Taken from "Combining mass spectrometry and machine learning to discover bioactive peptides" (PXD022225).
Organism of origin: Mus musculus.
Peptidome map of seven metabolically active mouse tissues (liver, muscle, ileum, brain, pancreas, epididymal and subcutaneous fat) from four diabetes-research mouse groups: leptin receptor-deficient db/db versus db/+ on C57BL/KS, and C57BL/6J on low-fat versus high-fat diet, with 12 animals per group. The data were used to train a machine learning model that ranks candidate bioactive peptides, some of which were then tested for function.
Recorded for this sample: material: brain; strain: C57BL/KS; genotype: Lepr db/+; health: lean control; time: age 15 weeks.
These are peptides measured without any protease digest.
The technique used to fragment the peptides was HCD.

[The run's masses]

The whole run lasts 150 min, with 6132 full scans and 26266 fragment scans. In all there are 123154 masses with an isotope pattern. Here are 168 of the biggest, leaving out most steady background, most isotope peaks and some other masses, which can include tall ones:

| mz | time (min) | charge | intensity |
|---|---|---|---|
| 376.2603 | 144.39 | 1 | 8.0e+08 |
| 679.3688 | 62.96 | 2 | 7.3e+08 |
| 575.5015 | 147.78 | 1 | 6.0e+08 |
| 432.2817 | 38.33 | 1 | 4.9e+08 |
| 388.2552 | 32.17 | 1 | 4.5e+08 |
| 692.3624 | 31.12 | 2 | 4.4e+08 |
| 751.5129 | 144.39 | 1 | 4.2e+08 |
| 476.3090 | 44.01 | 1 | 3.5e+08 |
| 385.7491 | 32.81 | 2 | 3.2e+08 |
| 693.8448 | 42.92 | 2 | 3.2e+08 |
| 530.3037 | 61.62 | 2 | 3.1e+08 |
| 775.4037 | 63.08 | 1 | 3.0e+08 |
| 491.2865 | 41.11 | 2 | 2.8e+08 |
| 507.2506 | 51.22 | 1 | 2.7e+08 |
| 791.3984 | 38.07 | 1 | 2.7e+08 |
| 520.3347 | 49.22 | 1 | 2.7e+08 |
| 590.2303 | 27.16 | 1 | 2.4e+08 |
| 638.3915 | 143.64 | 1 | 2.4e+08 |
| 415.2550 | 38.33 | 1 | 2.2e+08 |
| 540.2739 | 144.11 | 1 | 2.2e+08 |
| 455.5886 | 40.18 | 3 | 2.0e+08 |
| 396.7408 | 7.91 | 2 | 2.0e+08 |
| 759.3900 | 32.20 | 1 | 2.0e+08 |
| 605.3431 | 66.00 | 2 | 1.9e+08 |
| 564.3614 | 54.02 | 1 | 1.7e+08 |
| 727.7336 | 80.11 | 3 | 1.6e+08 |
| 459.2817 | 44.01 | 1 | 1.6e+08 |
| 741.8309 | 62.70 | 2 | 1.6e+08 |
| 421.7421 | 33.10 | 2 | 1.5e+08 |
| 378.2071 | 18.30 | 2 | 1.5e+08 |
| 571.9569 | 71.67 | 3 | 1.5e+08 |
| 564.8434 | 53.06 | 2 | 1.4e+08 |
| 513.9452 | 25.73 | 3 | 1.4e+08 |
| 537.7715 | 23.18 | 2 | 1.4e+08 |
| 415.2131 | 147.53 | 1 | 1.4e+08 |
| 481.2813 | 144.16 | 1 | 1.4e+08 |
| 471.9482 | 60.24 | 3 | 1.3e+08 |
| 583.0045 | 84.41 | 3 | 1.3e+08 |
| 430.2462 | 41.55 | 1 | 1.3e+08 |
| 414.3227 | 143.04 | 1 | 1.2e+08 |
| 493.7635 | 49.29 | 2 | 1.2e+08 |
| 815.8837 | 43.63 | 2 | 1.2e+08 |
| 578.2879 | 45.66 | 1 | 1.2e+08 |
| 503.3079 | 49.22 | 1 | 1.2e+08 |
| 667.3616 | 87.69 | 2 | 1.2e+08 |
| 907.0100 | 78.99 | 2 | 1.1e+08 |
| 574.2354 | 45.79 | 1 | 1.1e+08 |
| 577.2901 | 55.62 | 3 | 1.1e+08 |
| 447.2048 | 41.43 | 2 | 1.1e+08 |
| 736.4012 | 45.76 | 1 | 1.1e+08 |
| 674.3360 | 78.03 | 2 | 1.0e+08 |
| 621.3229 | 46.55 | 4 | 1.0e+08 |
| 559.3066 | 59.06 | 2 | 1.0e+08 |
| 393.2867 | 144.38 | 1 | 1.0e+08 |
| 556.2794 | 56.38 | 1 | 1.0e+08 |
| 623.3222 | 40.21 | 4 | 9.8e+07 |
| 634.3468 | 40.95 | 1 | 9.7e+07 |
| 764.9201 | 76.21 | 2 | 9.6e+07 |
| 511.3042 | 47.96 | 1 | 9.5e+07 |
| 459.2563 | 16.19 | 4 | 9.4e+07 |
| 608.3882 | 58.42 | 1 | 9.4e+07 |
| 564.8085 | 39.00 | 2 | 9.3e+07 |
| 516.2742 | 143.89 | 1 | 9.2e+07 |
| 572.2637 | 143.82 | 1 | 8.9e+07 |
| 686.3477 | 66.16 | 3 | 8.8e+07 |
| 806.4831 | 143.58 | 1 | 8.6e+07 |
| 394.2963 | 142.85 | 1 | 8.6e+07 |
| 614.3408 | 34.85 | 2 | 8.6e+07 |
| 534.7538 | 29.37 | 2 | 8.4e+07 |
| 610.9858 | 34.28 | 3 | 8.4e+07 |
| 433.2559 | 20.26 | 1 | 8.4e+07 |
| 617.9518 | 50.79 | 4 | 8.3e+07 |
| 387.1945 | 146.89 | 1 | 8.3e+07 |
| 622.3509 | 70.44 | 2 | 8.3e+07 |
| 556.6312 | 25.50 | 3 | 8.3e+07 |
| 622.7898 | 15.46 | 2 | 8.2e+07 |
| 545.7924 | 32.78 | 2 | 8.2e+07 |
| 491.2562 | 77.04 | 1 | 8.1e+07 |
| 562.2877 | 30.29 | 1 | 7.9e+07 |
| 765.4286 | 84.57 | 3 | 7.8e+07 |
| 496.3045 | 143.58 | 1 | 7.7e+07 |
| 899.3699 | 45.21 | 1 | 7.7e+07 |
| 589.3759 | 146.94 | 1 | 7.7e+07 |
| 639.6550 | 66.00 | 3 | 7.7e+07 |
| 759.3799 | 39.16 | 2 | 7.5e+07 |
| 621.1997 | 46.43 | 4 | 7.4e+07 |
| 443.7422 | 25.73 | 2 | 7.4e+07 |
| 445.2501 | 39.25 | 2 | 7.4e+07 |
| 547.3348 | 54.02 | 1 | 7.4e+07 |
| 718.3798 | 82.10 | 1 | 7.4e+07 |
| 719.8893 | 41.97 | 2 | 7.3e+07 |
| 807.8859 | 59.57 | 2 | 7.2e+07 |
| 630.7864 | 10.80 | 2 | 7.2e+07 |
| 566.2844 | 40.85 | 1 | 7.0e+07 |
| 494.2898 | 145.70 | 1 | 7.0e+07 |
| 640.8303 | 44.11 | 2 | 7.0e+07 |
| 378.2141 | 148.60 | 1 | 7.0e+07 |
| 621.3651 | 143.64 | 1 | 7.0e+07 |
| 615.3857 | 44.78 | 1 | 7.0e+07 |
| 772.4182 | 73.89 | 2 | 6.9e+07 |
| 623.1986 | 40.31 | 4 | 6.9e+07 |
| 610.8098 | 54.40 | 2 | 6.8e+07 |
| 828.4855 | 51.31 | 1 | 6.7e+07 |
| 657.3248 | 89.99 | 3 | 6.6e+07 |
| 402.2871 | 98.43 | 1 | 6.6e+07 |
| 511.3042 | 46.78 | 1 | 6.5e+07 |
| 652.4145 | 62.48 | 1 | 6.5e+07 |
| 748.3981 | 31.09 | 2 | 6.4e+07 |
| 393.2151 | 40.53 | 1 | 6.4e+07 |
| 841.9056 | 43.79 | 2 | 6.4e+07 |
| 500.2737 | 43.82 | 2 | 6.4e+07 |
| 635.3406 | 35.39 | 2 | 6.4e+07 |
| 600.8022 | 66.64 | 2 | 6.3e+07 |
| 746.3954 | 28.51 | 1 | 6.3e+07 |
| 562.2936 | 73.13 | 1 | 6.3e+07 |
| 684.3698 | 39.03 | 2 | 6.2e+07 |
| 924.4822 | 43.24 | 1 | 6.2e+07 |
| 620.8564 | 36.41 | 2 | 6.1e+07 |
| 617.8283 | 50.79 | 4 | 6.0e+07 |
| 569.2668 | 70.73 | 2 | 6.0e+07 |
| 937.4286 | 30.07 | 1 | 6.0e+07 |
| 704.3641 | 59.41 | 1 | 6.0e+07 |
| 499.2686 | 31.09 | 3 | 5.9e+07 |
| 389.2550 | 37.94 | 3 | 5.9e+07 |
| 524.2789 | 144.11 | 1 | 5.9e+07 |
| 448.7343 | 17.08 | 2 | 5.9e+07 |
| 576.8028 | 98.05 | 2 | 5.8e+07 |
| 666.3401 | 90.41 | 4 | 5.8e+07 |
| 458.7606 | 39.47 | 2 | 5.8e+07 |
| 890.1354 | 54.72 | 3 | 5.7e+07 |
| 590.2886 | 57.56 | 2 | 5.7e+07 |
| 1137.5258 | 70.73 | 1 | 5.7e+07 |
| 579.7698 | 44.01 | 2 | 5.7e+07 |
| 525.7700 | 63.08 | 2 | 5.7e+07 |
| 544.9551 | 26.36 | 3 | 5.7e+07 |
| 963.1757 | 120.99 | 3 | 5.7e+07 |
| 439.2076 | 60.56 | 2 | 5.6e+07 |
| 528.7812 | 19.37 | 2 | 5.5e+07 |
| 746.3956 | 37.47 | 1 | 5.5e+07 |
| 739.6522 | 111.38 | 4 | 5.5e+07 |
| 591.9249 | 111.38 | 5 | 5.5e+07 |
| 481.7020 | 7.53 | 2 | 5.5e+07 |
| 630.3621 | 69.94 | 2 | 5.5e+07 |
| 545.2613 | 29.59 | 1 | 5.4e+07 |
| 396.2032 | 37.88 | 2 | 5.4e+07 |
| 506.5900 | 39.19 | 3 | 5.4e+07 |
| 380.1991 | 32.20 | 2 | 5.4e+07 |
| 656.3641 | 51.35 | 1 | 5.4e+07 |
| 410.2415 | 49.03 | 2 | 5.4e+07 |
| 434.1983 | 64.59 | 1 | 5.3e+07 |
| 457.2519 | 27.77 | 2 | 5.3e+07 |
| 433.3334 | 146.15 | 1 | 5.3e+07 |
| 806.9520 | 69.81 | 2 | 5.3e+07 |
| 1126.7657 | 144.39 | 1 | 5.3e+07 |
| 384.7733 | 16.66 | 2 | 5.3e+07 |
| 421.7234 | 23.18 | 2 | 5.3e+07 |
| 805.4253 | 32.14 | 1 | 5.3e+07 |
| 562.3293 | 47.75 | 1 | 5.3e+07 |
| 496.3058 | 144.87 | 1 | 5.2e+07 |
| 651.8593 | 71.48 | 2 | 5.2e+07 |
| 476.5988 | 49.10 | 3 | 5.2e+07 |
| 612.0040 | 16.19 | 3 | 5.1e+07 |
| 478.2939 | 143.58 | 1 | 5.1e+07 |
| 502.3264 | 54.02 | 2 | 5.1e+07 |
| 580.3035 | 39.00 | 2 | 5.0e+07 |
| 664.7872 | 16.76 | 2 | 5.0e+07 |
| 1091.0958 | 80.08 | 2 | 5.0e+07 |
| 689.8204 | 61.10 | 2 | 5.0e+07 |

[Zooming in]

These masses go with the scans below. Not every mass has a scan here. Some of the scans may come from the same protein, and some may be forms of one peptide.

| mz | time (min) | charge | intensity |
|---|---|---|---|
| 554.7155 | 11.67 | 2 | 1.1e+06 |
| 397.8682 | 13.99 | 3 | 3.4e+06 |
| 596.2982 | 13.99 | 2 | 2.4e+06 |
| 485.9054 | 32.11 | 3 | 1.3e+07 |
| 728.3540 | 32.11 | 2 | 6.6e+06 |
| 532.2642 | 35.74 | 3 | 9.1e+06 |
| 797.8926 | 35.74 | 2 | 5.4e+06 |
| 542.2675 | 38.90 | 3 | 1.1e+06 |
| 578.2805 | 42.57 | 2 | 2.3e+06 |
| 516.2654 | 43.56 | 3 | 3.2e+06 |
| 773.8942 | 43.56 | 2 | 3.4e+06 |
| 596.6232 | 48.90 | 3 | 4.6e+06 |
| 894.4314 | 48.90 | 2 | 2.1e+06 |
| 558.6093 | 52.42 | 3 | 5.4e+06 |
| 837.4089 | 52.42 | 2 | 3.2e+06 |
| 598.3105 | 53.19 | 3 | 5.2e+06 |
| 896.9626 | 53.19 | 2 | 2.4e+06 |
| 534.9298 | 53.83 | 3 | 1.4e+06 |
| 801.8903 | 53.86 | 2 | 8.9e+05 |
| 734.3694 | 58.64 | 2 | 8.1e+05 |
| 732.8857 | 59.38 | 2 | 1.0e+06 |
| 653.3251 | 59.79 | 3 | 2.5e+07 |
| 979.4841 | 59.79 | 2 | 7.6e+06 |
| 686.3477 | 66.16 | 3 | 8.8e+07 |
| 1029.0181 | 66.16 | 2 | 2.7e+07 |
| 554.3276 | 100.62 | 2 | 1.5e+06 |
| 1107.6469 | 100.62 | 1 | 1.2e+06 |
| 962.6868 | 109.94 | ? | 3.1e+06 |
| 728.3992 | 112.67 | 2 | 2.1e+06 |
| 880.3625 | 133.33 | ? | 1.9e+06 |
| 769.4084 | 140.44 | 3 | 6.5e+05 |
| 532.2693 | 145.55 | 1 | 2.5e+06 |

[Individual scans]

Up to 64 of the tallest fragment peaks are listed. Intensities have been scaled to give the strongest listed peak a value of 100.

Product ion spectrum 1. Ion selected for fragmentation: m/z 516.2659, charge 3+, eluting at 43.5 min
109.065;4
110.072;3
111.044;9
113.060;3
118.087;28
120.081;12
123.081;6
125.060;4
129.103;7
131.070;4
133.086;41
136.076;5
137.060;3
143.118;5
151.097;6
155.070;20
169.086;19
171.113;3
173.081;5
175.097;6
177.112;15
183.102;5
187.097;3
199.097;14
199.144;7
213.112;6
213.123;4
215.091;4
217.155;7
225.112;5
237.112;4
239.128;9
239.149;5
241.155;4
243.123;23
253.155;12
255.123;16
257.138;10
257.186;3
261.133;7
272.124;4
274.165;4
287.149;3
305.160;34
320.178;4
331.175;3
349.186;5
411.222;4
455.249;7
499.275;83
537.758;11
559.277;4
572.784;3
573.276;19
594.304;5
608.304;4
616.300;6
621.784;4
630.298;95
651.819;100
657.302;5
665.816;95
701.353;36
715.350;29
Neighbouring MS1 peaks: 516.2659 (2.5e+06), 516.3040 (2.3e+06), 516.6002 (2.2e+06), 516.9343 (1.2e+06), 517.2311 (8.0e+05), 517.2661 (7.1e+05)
Possible peptides:
1) DRDNNRVGFANAVV | 0.90
From: Cathepsin D (Ctsd, P18242)
Peak identities: {"y(1)": 118.087, "immonium F": 120.081, "y(2)-H2O": 199.144, "y(2)": 217.155, "b(9)++": 537.758, "b(10)++": 573.276, "b(11)-NH3++": 621.784, "b(11)++": 630.298, "b(12)-NH3++": 657.302, "b(12)++": 665.816, "b(13)++": 715.350}

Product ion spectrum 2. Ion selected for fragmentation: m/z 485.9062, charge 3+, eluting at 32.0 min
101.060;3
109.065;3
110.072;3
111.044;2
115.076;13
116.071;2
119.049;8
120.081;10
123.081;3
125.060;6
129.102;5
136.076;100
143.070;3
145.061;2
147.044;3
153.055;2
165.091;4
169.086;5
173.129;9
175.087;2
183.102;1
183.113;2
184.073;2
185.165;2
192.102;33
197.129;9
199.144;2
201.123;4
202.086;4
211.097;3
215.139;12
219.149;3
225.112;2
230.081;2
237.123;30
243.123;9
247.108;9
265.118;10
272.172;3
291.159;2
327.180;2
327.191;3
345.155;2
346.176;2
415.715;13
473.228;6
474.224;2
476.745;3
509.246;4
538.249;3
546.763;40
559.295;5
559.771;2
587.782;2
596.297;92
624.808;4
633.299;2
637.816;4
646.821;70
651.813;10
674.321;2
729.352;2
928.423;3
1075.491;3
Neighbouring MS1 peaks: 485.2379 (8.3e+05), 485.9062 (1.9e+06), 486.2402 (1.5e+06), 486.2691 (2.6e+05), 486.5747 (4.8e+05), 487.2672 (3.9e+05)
Possible peptides:
1) YTVFDRDNNRVG | 0.99
From: Cathepsin D (Ctsd, P18242)
Peak identities: {"immonium F": 120.081, "immonium Y": 136.076, "int. TV-CO": 173.129, "int. TV-H2O": 183.113, "int. TV": 201.123, "a(2)": 237.123, "b(2)-H2O": 247.108, "b(2)": 265.118, "b(3)-H2O": 346.176, "y(7)++": 415.715, "y(8)++": 473.228, "y(9)-NH3++": 538.249, "y(9)++": 546.763, "y(5)": 559.295, "y(10)-NH3++": 587.782, "y(10)++": 596.297, "y(11)-H2O++": 637.816, "y(11)++": 646.821, "y(6)": 674.321, "y(8)-NH3": 928.423, "y(9)-NH3": 1075.491}

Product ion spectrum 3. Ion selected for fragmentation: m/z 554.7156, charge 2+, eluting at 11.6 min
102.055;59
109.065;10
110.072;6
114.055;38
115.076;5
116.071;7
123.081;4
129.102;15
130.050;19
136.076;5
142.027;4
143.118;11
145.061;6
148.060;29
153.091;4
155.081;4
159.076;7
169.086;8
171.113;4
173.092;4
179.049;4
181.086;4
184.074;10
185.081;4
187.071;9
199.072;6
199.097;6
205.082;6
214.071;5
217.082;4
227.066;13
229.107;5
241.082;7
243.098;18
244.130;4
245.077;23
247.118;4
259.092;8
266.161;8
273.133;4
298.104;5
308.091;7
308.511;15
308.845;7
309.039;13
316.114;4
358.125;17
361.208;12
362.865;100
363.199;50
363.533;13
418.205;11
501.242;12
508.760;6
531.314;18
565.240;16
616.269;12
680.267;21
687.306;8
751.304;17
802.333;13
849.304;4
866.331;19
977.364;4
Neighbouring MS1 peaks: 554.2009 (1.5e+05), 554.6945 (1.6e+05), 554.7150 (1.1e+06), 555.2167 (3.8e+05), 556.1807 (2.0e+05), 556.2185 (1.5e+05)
Possible peptides: unknown

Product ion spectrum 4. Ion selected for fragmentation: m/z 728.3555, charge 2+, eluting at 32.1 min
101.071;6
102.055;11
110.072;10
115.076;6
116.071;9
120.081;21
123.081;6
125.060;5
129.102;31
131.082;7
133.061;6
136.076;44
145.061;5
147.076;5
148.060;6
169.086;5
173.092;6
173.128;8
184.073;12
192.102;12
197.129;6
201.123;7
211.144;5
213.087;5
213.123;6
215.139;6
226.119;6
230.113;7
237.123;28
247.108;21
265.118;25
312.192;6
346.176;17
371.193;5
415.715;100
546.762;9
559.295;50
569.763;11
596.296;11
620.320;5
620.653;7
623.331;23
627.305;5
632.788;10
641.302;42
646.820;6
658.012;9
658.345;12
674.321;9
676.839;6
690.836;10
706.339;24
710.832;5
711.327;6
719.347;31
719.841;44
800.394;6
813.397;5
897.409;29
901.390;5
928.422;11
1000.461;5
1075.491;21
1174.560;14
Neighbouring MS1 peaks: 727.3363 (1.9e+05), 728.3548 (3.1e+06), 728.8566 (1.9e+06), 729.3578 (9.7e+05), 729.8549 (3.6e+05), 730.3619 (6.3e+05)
The same neutral mass as scan 2, in a different charge state and at about the same time. Shared peaks include scan 2's b(2), y(5), y(6), y(7)++, y(9)++, y(10)++ and y(11)++.
Possible peptides:
1) YTVFDRDNNRVG | 0.99
From: Cathepsin D (Ctsd, P18242)
Peak identities: {"immonium F": 120.081, "immonium Y": 136.076, "int. TV-CO": 173.128, "int. TV": 201.123, "a(2)": 237.123, "b(2)-H2O": 247.108, "b(2)": 265.118, "b(3)-H2O": 346.176, "y(7)++": 415.715, "y(9)++": 546.762, "y(5)": 559.295, "y(10)++": 596.296, "b(10)-NH3++": 632.788, "b(10)++": 641.302, "y(11)++": 646.820, "y(6)": 674.321, "b(11)++": 690.836, "precursor-H2O++": 719.347, "precursor-NH3++": 719.841, "y(7)-NH3": 813.397, "b(7)": 897.409, "y(8)-NH3": 928.422, "y(9)-NH3": 1075.491, "y(10)-NH3": 1174.560}

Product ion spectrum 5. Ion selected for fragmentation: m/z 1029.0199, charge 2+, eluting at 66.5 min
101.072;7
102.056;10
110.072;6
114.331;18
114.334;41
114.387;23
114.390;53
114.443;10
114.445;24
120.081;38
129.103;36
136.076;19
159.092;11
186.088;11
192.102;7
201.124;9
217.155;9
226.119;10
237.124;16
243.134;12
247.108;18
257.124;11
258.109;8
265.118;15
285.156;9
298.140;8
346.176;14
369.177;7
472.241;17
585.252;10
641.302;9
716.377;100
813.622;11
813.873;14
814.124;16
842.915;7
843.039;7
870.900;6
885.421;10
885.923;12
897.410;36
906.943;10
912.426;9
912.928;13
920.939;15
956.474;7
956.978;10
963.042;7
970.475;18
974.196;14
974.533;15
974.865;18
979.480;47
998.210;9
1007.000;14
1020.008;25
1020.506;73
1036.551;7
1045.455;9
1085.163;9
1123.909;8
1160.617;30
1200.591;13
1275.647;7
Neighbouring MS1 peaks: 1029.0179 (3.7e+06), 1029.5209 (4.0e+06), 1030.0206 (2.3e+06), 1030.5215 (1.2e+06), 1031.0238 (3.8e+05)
Relative to scan 1, the neutral mass is about 510.25 Da heavier. Recurring here: that scan's y(2). Shifted by that mass, divided by the ion's charge: scan 1's b(11)++ to 885.421 (b(15)++ here), b(12)++ to 920.939 (b(16)++ here), b(13)++ to 970.475 (b(17)++ here).
Possible peptides:
1) YTVFDRDNNRVGFANAVV | 0.90
From: Cathepsin D (Ctsd, P18242)
Peak identities: {"immonium F": 120.081, "immonium Y": 136.076, "int. AN": 186.088, "int. TV": 201.124, "y(2)": 217.155, "a(2)": 237.124, "b(2)-H2O": 247.108, "int. ANA": 257.124, "b(2)": 265.118, "int. NAV": 285.156, "b(3)-H2O": 346.176, "b(10)++": 641.302, "y(13)++": 716.377, "b(15)++": 885.421, "b(15)++ iso1": 885.923, "b(7)": 897.410, "b(16)-NH3++": 912.426, "b(16)-NH3++ iso1": 912.928, "b(16)++": 920.939, "b(17)++": 970.475, "precursor-H2O++": 1020.008, "precursor-NH3++": 1020.506, "y(11)": 1160.617, "y(12)": 1275.647}

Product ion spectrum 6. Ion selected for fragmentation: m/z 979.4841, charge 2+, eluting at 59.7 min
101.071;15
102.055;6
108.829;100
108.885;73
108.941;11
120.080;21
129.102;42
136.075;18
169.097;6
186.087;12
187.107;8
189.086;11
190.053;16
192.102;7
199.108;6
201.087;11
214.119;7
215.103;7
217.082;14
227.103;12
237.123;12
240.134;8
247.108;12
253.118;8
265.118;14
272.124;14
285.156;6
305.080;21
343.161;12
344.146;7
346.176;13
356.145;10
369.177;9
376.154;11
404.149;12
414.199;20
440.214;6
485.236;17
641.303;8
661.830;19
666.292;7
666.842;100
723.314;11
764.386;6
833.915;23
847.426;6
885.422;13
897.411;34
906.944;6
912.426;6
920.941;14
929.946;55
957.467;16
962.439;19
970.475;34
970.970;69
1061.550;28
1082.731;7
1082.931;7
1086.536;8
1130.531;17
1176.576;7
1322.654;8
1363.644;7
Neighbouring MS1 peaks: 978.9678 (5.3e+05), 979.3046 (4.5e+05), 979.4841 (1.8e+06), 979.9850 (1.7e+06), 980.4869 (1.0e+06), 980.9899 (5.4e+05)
Against scan 5, this peptide measures about 99.07 Da lighter. Recurring here: scan 5's b(2), b(7), b(10)++, b(15)++ and b(16)++. Moved by the same mass, divided by the ion's charge: that scan's y(11) to 1061.550 (y(10) here), y(12) to 1176.576 (y(11) here), y(13)++ to 666.842 (y(12)++ here).
Possible peptides:
1) YTVFDRDNNRVGFANAV | 0.90
From: Cathepsin D (Ctsd, P18242)
Peak identities: {"immonium F": 120.080, "immonium Y": 136.075, "a(2)": 237.123, "b(2)-H2O": 247.108, "b(2)": 265.118, "y(3)-H2O": 285.156, "b(3)-H2O": 346.176, "b(10)++": 641.303, "y(12)++": 666.842, "y(15)++": 847.426, "b(15)++": 885.422, "b(7)": 897.411, "b(16)-NH3++": 912.426, "b(16)++": 920.941, "precursor-H2O++": 970.475, "precursor-NH3++": 970.970, "y(10)": 1061.550, "y(11)": 1176.576, "b(11)-NH3": 1363.644}

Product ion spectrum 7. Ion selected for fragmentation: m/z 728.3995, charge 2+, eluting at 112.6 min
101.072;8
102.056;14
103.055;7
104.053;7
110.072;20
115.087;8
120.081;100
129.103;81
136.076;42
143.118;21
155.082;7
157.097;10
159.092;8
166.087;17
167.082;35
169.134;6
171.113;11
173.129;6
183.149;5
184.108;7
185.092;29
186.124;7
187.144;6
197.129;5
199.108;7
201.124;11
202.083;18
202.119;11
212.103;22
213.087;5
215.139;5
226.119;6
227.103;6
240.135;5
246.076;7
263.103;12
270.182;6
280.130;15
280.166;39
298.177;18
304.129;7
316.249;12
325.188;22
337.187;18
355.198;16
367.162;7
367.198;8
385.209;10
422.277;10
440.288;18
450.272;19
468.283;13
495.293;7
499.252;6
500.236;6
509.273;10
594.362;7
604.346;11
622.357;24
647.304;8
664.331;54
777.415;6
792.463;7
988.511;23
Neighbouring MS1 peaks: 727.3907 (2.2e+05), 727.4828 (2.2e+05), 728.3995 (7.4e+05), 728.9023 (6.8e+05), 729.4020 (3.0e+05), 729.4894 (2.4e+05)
Possible peptides:
1) GLPSLPNLPSLSNF | 0.99
From: Golgi reassembly-stacking protein 2 (Gorasp2, Q99JX3)
Peak identities: {"immonium F": 120.081, "a(2)": 143.118, "y(1)": 166.087, "b(2)": 171.113, "y(2)-NH3": 263.103, "y(2)": 280.130, "int. LPS-H2O": 280.166, "int. LPS": 298.177, "int. LPN": 325.188, "b(4)-H2O": 337.187, "b(4)": 355.198, "y(3)": 367.162, "int. PSLS": 385.209, "a(5)": 440.288, "b(5)-H2O": 450.272, "b(5)": 468.283, "int. PSLSN": 499.252, "int. PSLPN": 509.273, "int. PSLPNL": 622.357, "y(6)-NH3": 647.304, "y(6)": 664.331, "y(7)": 777.415, "b(8)": 792.463, "y(9)": 988.511}

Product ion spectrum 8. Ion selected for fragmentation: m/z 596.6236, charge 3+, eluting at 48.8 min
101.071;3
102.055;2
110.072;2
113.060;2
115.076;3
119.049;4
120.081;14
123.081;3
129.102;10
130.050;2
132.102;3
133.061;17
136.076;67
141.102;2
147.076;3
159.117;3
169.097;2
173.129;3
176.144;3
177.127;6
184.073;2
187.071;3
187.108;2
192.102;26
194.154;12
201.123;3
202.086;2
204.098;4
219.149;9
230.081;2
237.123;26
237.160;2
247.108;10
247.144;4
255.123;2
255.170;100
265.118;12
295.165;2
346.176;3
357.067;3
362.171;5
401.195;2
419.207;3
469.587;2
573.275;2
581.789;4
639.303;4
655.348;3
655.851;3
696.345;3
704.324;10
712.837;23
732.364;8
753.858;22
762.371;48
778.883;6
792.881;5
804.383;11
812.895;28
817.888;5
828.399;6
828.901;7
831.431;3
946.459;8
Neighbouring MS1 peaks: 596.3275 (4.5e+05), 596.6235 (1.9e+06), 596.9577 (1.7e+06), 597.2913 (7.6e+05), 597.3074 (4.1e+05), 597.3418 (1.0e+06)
Against scan 6, the neutral mass is about 170.10 Da lighter. Recurring here: that scan's b(2). Shifted by that mass, divided by the ion's charge: scan 6's y(12)++ to 581.789 (y(10)++ here), y(15)++ to 762.371 (y(13)++ here).
Possible peptides:
1) YTVFDRDNNRVGFAN | 0.99
From: Cathepsin D (Ctsd, P18242)
Peak identities: {"immonium F": 120.081, "y(1)": 133.061, "immonium Y": 136.076, "int. TV-CO": 173.129, "y(2)-NH3": 187.071, "int. TV": 201.123, "y(2)": 204.098, "int. VF-CO": 219.149, "a(2)": 237.123, "b(2)-H2O": 247.108, "int. VF": 247.144, "b(2)": 265.118, "b(3)-H2O": 346.176, "int. VFD": 362.171, "int. FDR": 419.207, "y(10)-NH3++": 573.275, "y(10)++": 581.789, "y(11)++": 639.303, "y(12)-NH3++": 704.324, "y(12)++": 712.837, "y(13)-NH3++": 753.858, "y(13)++": 762.371, "b(13)++": 792.881, "y(14)-NH3++": 804.383, "y(14)++": 812.895, "b(14)++": 828.399, "b(14)++ iso1": 828.901}

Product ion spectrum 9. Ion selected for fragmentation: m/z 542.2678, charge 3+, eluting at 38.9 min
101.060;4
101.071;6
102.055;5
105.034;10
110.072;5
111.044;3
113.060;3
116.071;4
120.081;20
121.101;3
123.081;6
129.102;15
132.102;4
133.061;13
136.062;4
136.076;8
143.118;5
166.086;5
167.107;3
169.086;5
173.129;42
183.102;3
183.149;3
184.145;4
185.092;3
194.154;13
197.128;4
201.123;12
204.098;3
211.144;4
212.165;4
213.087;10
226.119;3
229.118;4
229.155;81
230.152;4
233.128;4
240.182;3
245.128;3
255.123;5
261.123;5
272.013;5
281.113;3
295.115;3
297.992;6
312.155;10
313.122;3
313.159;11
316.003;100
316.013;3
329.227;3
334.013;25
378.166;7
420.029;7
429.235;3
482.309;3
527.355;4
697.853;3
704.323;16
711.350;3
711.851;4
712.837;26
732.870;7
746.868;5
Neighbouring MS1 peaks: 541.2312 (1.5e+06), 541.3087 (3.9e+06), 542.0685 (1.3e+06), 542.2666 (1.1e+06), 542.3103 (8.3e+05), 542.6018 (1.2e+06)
Relative to scan 8, the neutral mass is about 163.07 Da lighter. Shared peaks include scan 8's y(1), y(2) and y(12)++. Moved by the same mass, divided by the ion's charge: that scan's b(13)++ to 711.350 (b(12)++ here), b(14)++ to 746.868 (b(13)++ here).
Possible peptides:
1) TVFDRDNNRVGFAN | 0.60
From: Cathepsin D (Ctsd, P18242), if the peptide is right
Peak identities: {"immonium F": 120.081, "y(1)": 133.061, "a(2)": 173.129, "b(2)": 201.123, "y(2)": 204.098, "y(12)-NH3++": 704.323, "b(12)++": 711.350, "b(12)++ iso1": 711.851, "y(12)++": 712.837, "b(13)++": 746.868}

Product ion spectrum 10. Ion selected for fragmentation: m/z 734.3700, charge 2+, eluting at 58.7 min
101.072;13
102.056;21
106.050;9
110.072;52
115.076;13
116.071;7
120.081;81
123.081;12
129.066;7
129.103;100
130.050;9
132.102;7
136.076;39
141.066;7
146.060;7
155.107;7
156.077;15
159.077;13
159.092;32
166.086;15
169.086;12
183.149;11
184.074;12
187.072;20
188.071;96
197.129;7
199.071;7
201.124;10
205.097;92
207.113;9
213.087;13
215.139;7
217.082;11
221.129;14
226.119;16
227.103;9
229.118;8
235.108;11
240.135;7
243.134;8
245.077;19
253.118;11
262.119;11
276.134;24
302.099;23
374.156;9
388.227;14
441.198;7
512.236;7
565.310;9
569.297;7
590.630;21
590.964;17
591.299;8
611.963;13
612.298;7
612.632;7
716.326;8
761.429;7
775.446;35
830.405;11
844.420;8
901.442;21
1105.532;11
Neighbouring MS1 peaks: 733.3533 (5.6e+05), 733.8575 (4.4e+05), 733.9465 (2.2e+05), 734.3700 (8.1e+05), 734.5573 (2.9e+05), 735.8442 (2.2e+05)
Possible peptides:
1) KPLMGSTDARASSF | 0.50
From: Uncharacterized protein (Gm12830, Q8CAN6), if the peptide is right
Peak identities: {"immonium F": 120.081, "y(1)": 166.086, "y(2)-H2O": 235.108, "y(2)": 253.118, "b(8)": 830.405, "b(9)": 901.442}

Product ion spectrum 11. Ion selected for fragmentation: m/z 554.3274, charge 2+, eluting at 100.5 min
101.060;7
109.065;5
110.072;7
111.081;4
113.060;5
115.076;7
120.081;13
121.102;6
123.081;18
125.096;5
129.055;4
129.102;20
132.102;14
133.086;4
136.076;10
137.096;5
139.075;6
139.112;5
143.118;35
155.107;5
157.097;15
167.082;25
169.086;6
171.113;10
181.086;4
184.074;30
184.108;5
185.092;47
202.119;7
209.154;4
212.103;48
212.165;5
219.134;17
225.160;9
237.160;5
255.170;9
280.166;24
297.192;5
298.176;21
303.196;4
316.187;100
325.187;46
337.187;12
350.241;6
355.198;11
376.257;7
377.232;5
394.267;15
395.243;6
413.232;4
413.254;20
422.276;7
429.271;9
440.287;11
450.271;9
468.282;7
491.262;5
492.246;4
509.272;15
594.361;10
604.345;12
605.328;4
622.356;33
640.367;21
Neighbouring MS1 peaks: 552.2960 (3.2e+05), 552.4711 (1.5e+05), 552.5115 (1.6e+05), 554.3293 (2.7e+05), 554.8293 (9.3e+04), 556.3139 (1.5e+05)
Against scan 7, the neutral mass is about 348.14 Da lighter. The peaks in common include scan 7's b(2), b(4) and b(5). Shifted by that mass: that scan's y(6) to 316.187 (y(3) here), y(7) to 429.271 (y(4) here), y(9) to 640.367 (y(6) here).
Possible peptides:
1) GLPSLPNLPSL | 0.99
From: Golgi reassembly-stacking protein 2 (Gorasp2, Q99JX3)
Peak identities: {"y(1)": 132.102, "a(2)": 143.118, "b(2)": 171.113, "y(2)": 219.134, "y(3)-H2O": 298.176, "y(3)": 316.187, "int. LPN": 325.187, "b(4)-H2O": 337.187, "b(4)": 355.198, "y(4)": 429.271, "a(5)": 440.287, "b(5)-H2O": 450.271, "b(5)": 468.282, "int. PSLPN": 509.272, "y(6)-H2O": 622.356, "y(6)": 640.367}

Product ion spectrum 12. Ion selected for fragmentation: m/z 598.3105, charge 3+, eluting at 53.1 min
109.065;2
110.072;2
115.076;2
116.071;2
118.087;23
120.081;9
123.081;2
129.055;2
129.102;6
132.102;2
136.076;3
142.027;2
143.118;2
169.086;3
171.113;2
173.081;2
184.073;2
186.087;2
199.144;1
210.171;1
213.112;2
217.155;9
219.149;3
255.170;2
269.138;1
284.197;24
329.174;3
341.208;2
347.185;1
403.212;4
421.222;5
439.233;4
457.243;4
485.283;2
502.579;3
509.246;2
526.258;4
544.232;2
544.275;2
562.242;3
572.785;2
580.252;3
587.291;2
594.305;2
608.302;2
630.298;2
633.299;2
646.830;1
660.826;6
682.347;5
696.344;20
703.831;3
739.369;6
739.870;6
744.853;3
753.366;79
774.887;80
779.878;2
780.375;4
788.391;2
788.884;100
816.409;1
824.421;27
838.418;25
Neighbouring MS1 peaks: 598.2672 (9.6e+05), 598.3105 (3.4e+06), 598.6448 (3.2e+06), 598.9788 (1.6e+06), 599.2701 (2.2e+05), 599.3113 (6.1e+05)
Relative to scan 1, this peptide measures about 246.13 Da heavier. Recurring here: scan 1's y(1) and y(2). Moved by the same mass, divided by the ion's charge: scan 1's b(9)++ to 660.826 (b(11)++ here), b(10)++ to 696.344 (b(12)++ here), b(11)++ to 753.366 (b(13)++ here), b(12)++ to 788.884 (b(14)++ here), b(13)++ to 838.418 (b(15)++ here).
Possible peptides:
1) VFDRDNNRVGFANAVV | 0.99
From: Cathepsin D (Ctsd, P18242)
Peak identities: {"y(1)": 118.087, "immonium F": 120.081, "int. AV-CO": 143.118, "int. AV": 171.113, "int. AN": 186.087, "y(2)-H2O": 199.144, "y(2)": 217.155, "a(2)": 219.149, "b(8)++": 509.246, "b(10)++": 587.291, "b(5)": 633.299, "b(11)++": 660.826, "b(12)++": 696.344, "b(13)-NH3++": 744.853, "b(13)++": 753.366, "b(14)-H2O++": 779.878, "b(14)-NH3++": 780.375, "b(14)++": 788.884, "b(15)++": 838.418}

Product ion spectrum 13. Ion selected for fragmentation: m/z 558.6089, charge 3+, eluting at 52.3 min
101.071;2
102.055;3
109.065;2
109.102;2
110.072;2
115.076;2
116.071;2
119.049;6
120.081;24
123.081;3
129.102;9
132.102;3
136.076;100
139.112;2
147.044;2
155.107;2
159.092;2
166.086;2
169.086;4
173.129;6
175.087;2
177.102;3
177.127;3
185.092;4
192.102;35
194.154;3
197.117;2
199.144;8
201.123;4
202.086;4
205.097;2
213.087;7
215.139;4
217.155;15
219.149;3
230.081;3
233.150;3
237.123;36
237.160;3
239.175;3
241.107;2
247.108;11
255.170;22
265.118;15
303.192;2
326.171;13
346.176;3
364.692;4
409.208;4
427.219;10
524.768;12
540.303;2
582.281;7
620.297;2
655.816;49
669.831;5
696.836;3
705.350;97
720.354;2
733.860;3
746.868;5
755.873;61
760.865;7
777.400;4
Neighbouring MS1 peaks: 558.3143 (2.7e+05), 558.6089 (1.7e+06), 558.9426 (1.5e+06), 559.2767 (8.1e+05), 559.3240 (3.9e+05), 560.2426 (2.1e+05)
Against scan 8, the neutral mass is about 114.04 Da lighter. Shared peaks include scan 8's b(2). Shifted by that mass, divided by the ion's charge: that scan's y(10)++ to 524.768 (y(9)++ here), y(11)++ to 582.281 (y(10)++ here), y(12)++ to 655.816 (y(11)++ here), y(13)++ to 705.350 (y(12)++ here), y(14)++ to 755.873 (y(13)++ here).
Possible peptides:
1) YTVFDRDNNRVGFA | 0.99
From: Cathepsin D (Ctsd, P18242)
Peak identities: {"immonium F": 120.081, "immonium Y": 136.076, "int. TV-CO": 173.129, "int. GF-CO": 177.102, "int. TV": 201.123, "int. GF": 205.097, "y(2)": 237.123, "b(2)-H2O": 247.108, "b(2)": 265.118, "b(3)-H2O": 346.176, "y(9)++": 524.768, "y(10)++": 582.281, "y(11)++": 655.816, "y(12)-NH3++": 696.836, "y(12)++": 705.350, "y(13)-H2O++": 746.868, "y(13)++": 755.873, "y(7)": 777.400}

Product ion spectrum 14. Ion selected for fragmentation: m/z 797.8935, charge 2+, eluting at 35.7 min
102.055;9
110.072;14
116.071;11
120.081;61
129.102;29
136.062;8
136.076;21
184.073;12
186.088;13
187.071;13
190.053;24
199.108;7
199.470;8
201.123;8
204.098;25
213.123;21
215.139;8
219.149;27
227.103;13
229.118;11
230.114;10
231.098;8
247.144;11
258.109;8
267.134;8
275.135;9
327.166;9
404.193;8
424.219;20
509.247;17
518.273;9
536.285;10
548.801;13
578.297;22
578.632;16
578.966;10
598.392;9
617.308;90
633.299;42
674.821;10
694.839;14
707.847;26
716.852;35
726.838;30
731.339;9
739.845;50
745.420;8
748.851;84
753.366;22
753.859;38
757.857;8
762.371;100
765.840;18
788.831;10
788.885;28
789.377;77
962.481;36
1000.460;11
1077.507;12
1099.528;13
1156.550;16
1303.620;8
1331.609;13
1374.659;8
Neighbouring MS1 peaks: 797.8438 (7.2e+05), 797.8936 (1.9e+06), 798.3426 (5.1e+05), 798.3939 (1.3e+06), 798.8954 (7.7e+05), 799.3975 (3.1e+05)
Relative to scan 12, this peptide measures about 198.14 Da lighter. Shared peaks include that scan's b(5), b(8)++ and b(13)++.
Possible peptides:
1) VFDRDNNRVGFANA | 0.99
From: Cathepsin D (Ctsd, P18242)
Peak identities: {"immonium F": 120.081, "y(2)-H2O": 186.088, "y(2)-NH3": 187.071, "y(2)": 204.098, "a(2)": 219.149, "b(2)": 247.144, "y(3)-NH3": 258.109, "y(3)": 275.135, "y(4)-H2O": 404.193, "b(8)++": 509.247, "b(4)": 518.273, "y(6)": 578.297, "y(11)++": 617.308, "b(5)": 633.299, "y(12)++": 674.821, "y(13)-NH3++": 739.845, "b(13)++": 753.366, "precursor-H2O++": 788.885, "precursor-NH3++": 789.377, "y(9)": 962.481, "b(8)-NH3": 1000.460, "y(10)": 1077.507, "b(9)-NH3": 1099.528, "b(10)-NH3": 1156.550, "b(11)-NH3": 1303.620, "y(12)-NH3": 1331.609, "b(12)-NH3": 1374.659}

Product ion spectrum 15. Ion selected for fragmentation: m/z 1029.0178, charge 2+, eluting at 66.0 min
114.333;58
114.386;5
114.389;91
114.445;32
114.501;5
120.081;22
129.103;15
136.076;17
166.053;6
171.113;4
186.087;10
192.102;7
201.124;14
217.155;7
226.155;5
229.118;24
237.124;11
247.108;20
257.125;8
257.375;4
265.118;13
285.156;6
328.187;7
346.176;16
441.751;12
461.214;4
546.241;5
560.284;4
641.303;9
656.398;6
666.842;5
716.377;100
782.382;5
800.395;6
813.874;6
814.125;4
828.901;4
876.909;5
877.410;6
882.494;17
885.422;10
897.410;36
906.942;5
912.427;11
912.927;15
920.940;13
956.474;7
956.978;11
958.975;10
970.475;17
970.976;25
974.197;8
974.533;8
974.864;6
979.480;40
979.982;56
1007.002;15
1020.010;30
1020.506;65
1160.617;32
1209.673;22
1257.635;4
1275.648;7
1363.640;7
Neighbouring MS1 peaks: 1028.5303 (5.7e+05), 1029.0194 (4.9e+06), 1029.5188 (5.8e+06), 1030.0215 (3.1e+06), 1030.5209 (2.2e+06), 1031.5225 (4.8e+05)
The same precursor as scan 5. Recurring here: scan 5's b(10)++, b(15)++, b(16)++, b(17)++, y(2), y(11), y(12) and y(13)++.
Possible peptides:
1) YTVFDRDNNRVGFANAVV | 0.90
From: Cathepsin D (Ctsd, P18242)
Peak identities: {"immonium F": 120.081, "immonium Y": 136.076, "int. AV": 171.113, "int. AN": 186.087, "int. TV": 201.124, "y(2)": 217.155, "a(2)": 237.124, "b(2)-H2O": 247.108, "int. ANA": 257.125, "b(2)": 265.118, "int. NAV": 285.156, "b(3)-H2O": 346.176, "b(10)++": 641.303, "y(13)++": 716.377, "b(6)": 782.382, "b(15)-NH3++": 876.909, "b(15)-NH3++ iso1": 877.410, "b(15)++": 885.422, "b(7)": 897.410, "b(16)-NH3++": 912.427, "b(16)-NH3++ iso1": 912.927, "b(16)++": 920.940, "b(17)++": 970.475, "b(17)++ iso1": 970.976, "precursor-H2O++": 1020.010, "precursor-NH3++": 1020.506, "y(11)": 1160.617, "y(12)-H2O": 1257.635, "y(12)": 1275.648, "b(11)-NH3": 1363.640}

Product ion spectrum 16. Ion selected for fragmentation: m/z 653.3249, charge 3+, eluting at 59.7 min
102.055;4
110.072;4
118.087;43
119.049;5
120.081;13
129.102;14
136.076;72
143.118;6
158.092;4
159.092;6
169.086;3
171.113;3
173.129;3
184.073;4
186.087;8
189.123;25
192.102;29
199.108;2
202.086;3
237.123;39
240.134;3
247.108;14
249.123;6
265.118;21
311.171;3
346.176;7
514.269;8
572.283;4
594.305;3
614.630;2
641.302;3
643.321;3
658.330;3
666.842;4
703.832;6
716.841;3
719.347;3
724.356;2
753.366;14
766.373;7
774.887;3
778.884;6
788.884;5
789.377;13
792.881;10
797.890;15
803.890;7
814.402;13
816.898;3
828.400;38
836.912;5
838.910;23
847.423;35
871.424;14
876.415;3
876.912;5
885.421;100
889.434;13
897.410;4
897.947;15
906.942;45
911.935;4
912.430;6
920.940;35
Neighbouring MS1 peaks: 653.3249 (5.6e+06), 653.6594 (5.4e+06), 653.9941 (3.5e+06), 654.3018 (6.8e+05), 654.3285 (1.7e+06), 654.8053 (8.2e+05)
The same neutral mass as scan 6, in a different charge state and at about the same time. Recurring here: that scan's b(2), b(7), b(10)++, b(15)++, b(16)++, y(12)++ and y(15)++.
Possible peptides:
1) YTVFDRDNNRVGFANAV | 0.99
From: Cathepsin D (Ctsd, P18242)
Peak identities: {"y(1)": 118.087, "immonium F": 120.081, "immonium Y": 136.076, "int. AN-CO": 158.092, "y(2)-H2O": 171.113, "int. AN": 186.087, "y(2)": 189.123, "a(2)": 237.123, "b(2)-H2O": 247.108, "b(2)": 265.118, "b(3)-H2O": 346.176, "b(10)++": 641.302, "y(12)-NH3++": 658.330, "y(12)++": 666.842, "b(12)++": 719.347, "y(13)++": 724.356, "y(14)-H2O++": 788.884, "y(14)-NH3++": 789.377, "b(13)++": 792.881, "y(14)++": 797.890, "b(14)++": 828.400, "y(15)-NH3++": 838.910, "y(15)++": 847.423, "b(15)-H2O++": 876.415, "b(15)-NH3++": 876.912, "b(15)++": 885.421, "y(16)-NH3++": 889.434, "b(7)": 897.410, "y(16)++": 897.947, "b(16)-H2O++": 911.935, "b(16)-NH3++": 912.430, "b(16)++": 920.940}

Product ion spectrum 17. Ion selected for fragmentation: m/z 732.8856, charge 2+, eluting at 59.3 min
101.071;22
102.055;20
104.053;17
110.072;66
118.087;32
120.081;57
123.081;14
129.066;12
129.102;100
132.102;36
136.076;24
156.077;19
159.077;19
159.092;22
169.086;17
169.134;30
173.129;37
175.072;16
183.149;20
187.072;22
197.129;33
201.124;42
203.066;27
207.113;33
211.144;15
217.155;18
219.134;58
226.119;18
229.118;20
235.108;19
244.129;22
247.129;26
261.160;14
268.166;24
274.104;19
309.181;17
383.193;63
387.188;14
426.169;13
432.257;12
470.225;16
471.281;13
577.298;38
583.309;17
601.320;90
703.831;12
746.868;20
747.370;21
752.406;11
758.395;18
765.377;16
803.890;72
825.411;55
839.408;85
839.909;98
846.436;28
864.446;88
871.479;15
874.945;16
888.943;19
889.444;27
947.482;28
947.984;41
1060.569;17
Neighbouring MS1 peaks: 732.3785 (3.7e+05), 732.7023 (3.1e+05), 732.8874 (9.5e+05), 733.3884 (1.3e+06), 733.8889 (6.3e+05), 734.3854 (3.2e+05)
Possible peptides:
1) KDYAVSTVPVADSL | 0.99
From: N(G),N(G)-dimethylarginine dimethylaminohydrolase 1 (Ddah1, Q9CWS0)
Peak identities: {"y(1)": 132.102, "immonium Y": 136.076, "y(2)-H2O": 201.124, "y(2)": 219.134, "b(2)-H2O": 226.119, "b(2)": 244.129, "int. PVA": 268.166, "int. ADS": 274.104, "b(7)++": 383.193, "y(4)-H2O": 387.188, "int. PVADS": 470.225, "b(5)": 577.298, "y(6)-H2O": 583.309, "y(6)": 601.320, "b(7)-H2O": 747.370, "b(7)": 765.377, "b(8)-H2O": 846.436, "b(8)": 864.446, "b(10)": 1060.569}

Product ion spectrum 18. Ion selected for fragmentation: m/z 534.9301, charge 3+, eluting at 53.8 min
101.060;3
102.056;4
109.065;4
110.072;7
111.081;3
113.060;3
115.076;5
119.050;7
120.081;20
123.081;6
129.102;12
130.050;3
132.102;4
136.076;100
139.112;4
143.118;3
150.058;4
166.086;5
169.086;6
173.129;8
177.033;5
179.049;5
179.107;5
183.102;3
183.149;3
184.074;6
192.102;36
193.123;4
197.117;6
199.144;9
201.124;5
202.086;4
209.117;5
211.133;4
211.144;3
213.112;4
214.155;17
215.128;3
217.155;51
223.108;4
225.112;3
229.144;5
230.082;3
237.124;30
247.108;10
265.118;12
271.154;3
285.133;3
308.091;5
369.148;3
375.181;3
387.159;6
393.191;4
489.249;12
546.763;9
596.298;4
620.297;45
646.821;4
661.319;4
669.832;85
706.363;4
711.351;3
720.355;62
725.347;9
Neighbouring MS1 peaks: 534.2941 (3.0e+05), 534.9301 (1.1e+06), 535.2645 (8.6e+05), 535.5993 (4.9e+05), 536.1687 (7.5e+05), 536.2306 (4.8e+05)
Relative to scan 13, this peptide measures about 71.04 Da lighter. Shared peaks include that scan's b(2). Shifted by that mass, divided by the ion's charge: scan 13's y(2) to 166.086 (y(1) here), y(7) to 706.363 (y(6) here), y(9)++ to 489.249 (y(8)++ here), y(10)++ to 546.763 (y(9)++ here), y(11)++ to 620.297 (y(10)++ here).
Possible peptides:
1) YTVFDRDNNRVGF | 0.99
From: Cathepsin D (Ctsd, P18242)
Peak identities: {"immonium F": 120.081, "immonium Y": 136.076, "y(1)": 166.086, "int. TV-CO": 173.129, "int. TV": 201.124, "y(2)": 223.108, "a(2)": 237.124, "b(2)-H2O": 247.108, "b(2)": 265.118, "y(8)++": 489.249, "y(9)++": 546.763, "y(10)++": 620.297, "y(11)-NH3++": 661.319, "y(11)++": 669.832, "y(6)": 706.363, "y(12)-H2O++": 711.351, "y(12)++": 720.355}

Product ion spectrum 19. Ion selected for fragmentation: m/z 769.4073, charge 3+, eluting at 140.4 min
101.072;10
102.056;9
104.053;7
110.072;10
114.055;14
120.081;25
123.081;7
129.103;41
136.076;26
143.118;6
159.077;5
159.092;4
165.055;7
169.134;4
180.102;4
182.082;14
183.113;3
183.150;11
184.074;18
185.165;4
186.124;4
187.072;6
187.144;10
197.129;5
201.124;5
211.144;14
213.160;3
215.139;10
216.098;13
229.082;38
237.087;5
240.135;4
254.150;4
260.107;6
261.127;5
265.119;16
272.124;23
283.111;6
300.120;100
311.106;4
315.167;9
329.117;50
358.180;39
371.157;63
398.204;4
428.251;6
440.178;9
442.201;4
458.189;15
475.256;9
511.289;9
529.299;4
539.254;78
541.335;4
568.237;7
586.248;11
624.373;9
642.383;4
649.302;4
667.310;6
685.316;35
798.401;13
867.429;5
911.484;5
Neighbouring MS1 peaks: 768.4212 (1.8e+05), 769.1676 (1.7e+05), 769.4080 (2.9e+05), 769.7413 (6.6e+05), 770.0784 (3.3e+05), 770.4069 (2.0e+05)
Possible peptides:
1) (ac)-ADAASQVLLGSGLTILSQPLM(ox)Y | 0.99
From: Mitochondrial carrier homolog 2 (Mtch2, Q791V5)
Peak identities: {"immonium Q": 101.072, "immonium M": 104.053, "b(1)": 114.055, "immonium Y": 136.076, "int. AS": 159.077, "y(1)": 182.082, "int. LS-H2O": 183.113, "int. PL-CO": 183.150, "int. VL-CO": 185.165, "int. DA": 187.072, "int. LT-CO": 187.144, "int. LT-H2O": 197.129, "int. LS": 201.124, "int. PL": 211.144, "int. VL": 213.160, "int. LT": 215.139, "int. SQ": 216.098, "b(2)": 229.082, "int. LM(ox)": 261.127, "y(2)-CH4SO": 265.119, "a(3)": 272.124, "b(3)": 300.120, "y(2)-H2O": 311.106, "int. SQV": 315.167, "y(2)": 329.117, "int. PLM(ox)": 358.180, "b(4)": 371.157, "int. SQVL": 428.251, "b(5)-H2O": 440.178, "y(3)": 442.201, "b(5)": 458.189, "y(4)-CH4SO": 475.256, "y(4)": 539.254, "b(6)-H2O": 568.237, "b(6)": 586.248, "y(5)": 667.310, "b(7)": 685.316, "b(8)": 798.401, "y(7)": 867.429, "b(9)": 911.484}

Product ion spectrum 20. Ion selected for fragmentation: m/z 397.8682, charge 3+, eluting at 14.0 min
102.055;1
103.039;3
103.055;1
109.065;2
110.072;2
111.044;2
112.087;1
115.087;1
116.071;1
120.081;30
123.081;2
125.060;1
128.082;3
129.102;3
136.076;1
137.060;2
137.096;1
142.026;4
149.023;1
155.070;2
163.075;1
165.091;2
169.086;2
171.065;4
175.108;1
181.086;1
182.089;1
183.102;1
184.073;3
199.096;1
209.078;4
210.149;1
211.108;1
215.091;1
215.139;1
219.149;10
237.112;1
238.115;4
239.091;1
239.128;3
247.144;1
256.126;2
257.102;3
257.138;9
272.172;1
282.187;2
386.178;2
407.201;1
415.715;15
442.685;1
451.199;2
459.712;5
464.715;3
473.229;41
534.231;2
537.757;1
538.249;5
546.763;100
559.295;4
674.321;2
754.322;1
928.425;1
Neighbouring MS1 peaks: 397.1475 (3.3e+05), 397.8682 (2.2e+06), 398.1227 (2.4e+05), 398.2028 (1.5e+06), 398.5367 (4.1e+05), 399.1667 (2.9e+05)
Relative to scan 4, this peptide measures about 264.11 Da lighter. Shared peaks include that scan's y(5), y(6), y(7)++ and y(9)++.
Possible peptides:
1) VFDRDNNRVG | 0.95
From: Cathepsin D (Ctsd, P18242)
Peak identities: {"immonium R-NH3": 112.087, "immonium F": 120.081, "y(2)": 175.108, "a(2)": 219.149, "b(2)": 247.144, "int. RDN": 386.178, "y(7)-NH3++": 407.201, "y(7)++": 415.715, "y(8)-NH3++": 464.715, "y(8)++": 473.229, "int. FDRD": 534.231, "y(9)-H2O++": 537.757, "y(9)-NH3++": 538.249, "y(9)++": 546.763, "y(5)": 559.295, "y(6)": 674.321, "y(8)-NH3": 928.425}

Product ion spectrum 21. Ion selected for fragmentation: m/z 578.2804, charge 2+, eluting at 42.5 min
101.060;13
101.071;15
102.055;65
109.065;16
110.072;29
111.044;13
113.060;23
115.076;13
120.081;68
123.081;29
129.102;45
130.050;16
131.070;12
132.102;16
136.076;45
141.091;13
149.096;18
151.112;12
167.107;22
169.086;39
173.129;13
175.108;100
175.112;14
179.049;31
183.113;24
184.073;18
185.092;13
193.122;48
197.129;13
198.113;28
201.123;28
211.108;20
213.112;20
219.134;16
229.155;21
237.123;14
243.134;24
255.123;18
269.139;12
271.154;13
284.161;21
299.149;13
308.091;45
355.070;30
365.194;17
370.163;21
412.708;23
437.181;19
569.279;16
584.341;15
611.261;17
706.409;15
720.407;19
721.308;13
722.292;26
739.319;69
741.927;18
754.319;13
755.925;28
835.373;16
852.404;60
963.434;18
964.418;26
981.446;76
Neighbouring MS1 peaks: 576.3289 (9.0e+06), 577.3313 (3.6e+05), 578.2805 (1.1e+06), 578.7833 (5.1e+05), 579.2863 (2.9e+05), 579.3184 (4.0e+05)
Possible peptides:
1) QVHMDQLEVG | 0.99
From: Cathepsin D (Ctsd, P18242)
Peak identities: {"a(1)": 101.071, "immonium E": 102.055, "immonium H": 110.072, "y(2)": 175.108, "b(2)-NH3": 211.108, "b(3)": 365.194, "b(6)++": 370.163, "b(5)": 611.261, "b(6)-H2O": 721.308, "b(6)-NH3": 722.292, "b(6)": 739.319, "b(7)-NH3": 835.373, "b(7)": 852.404, "b(8)-H2O": 963.434, "b(8)-NH3": 964.418, "b(8)": 981.446}

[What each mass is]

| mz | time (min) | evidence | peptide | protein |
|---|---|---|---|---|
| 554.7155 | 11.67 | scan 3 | unknown | - |
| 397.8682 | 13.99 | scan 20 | VFDRDNNRVG | Ctsd |
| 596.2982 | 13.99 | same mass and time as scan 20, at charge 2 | VFDRDNNRVG | Ctsd |
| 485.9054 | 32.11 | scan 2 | YTVFDRDNNRVG | Ctsd |
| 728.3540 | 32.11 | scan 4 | YTVFDRDNNRVG | Ctsd |
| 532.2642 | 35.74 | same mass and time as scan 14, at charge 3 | VFDRDNNRVGFANA | Ctsd |
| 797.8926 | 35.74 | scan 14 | VFDRDNNRVGFANA | Ctsd |
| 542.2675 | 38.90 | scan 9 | TVFDRDNNRVGFAN (uncertain) | Ctsd, if the peptide is right |
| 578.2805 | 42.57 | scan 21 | QVHMDQLEVG | Ctsd |
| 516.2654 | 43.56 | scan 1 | DRDNNRVGFANAVV | Ctsd |
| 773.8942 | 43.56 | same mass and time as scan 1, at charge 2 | DRDNNRVGFANAVV | Ctsd |
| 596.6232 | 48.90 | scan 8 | YTVFDRDNNRVGFAN | Ctsd |
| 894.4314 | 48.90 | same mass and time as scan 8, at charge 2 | YTVFDRDNNRVGFAN | Ctsd |
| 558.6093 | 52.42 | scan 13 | YTVFDRDNNRVGFA | Ctsd |
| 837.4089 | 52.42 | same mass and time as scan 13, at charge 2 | YTVFDRDNNRVGFA | Ctsd |
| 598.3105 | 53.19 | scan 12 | VFDRDNNRVGFANAVV | Ctsd |
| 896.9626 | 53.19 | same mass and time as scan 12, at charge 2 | VFDRDNNRVGFANAVV | Ctsd |
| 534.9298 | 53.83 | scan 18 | YTVFDRDNNRVGF | Ctsd |
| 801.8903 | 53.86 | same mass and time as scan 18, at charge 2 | YTVFDRDNNRVGF | Ctsd |
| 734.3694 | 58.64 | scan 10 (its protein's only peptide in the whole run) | KPLMGSTDARASSF (uncertain) | Uncharacterized protein (Q8CAN6), if the peptide is right (rests on one peptide) |
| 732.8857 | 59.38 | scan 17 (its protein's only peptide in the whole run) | KDYAVSTVPVADSL | Ddah1 (rests on one peptide) |
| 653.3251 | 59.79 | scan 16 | YTVFDRDNNRVGFANAV | Ctsd |
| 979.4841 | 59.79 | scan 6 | YTVFDRDNNRVGFANAV | Ctsd |
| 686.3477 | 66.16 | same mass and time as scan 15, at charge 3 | YTVFDRDNNRVGFANAVV | Ctsd |
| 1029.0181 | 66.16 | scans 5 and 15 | YTVFDRDNNRVGFANAVV | Ctsd |
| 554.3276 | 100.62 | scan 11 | GLPSLPNLPSL | Gorasp2 |
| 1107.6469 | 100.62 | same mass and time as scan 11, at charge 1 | GLPSLPNLPSL | Gorasp2 |
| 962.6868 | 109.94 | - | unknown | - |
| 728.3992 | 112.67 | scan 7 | GLPSLPNLPSLSNF | Gorasp2 |
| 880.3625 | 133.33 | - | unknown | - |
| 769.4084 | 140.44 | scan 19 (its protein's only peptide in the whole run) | (ac)-ADAASQVLLGSGLTILSQPLM(ox)Y | Mtch2 (rests on one peptide) |
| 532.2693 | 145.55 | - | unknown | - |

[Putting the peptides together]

- Scans 1, 2, 4, 5, 6, 8, 12, 13, 14, 15, 16, 18, 20 and 21: 11 peptides of Cathepsin D (Ctsd, P18242). These scans cover residues 269-278 and 392-409 of its 410 residues. Scan 9 may belong here too.
- Scans 7 and 11: 2 peptides of Golgi reassembly-stacking protein 2 (Gorasp2, Q99JX3). These scans cover residues 311-324 of its 451 residues.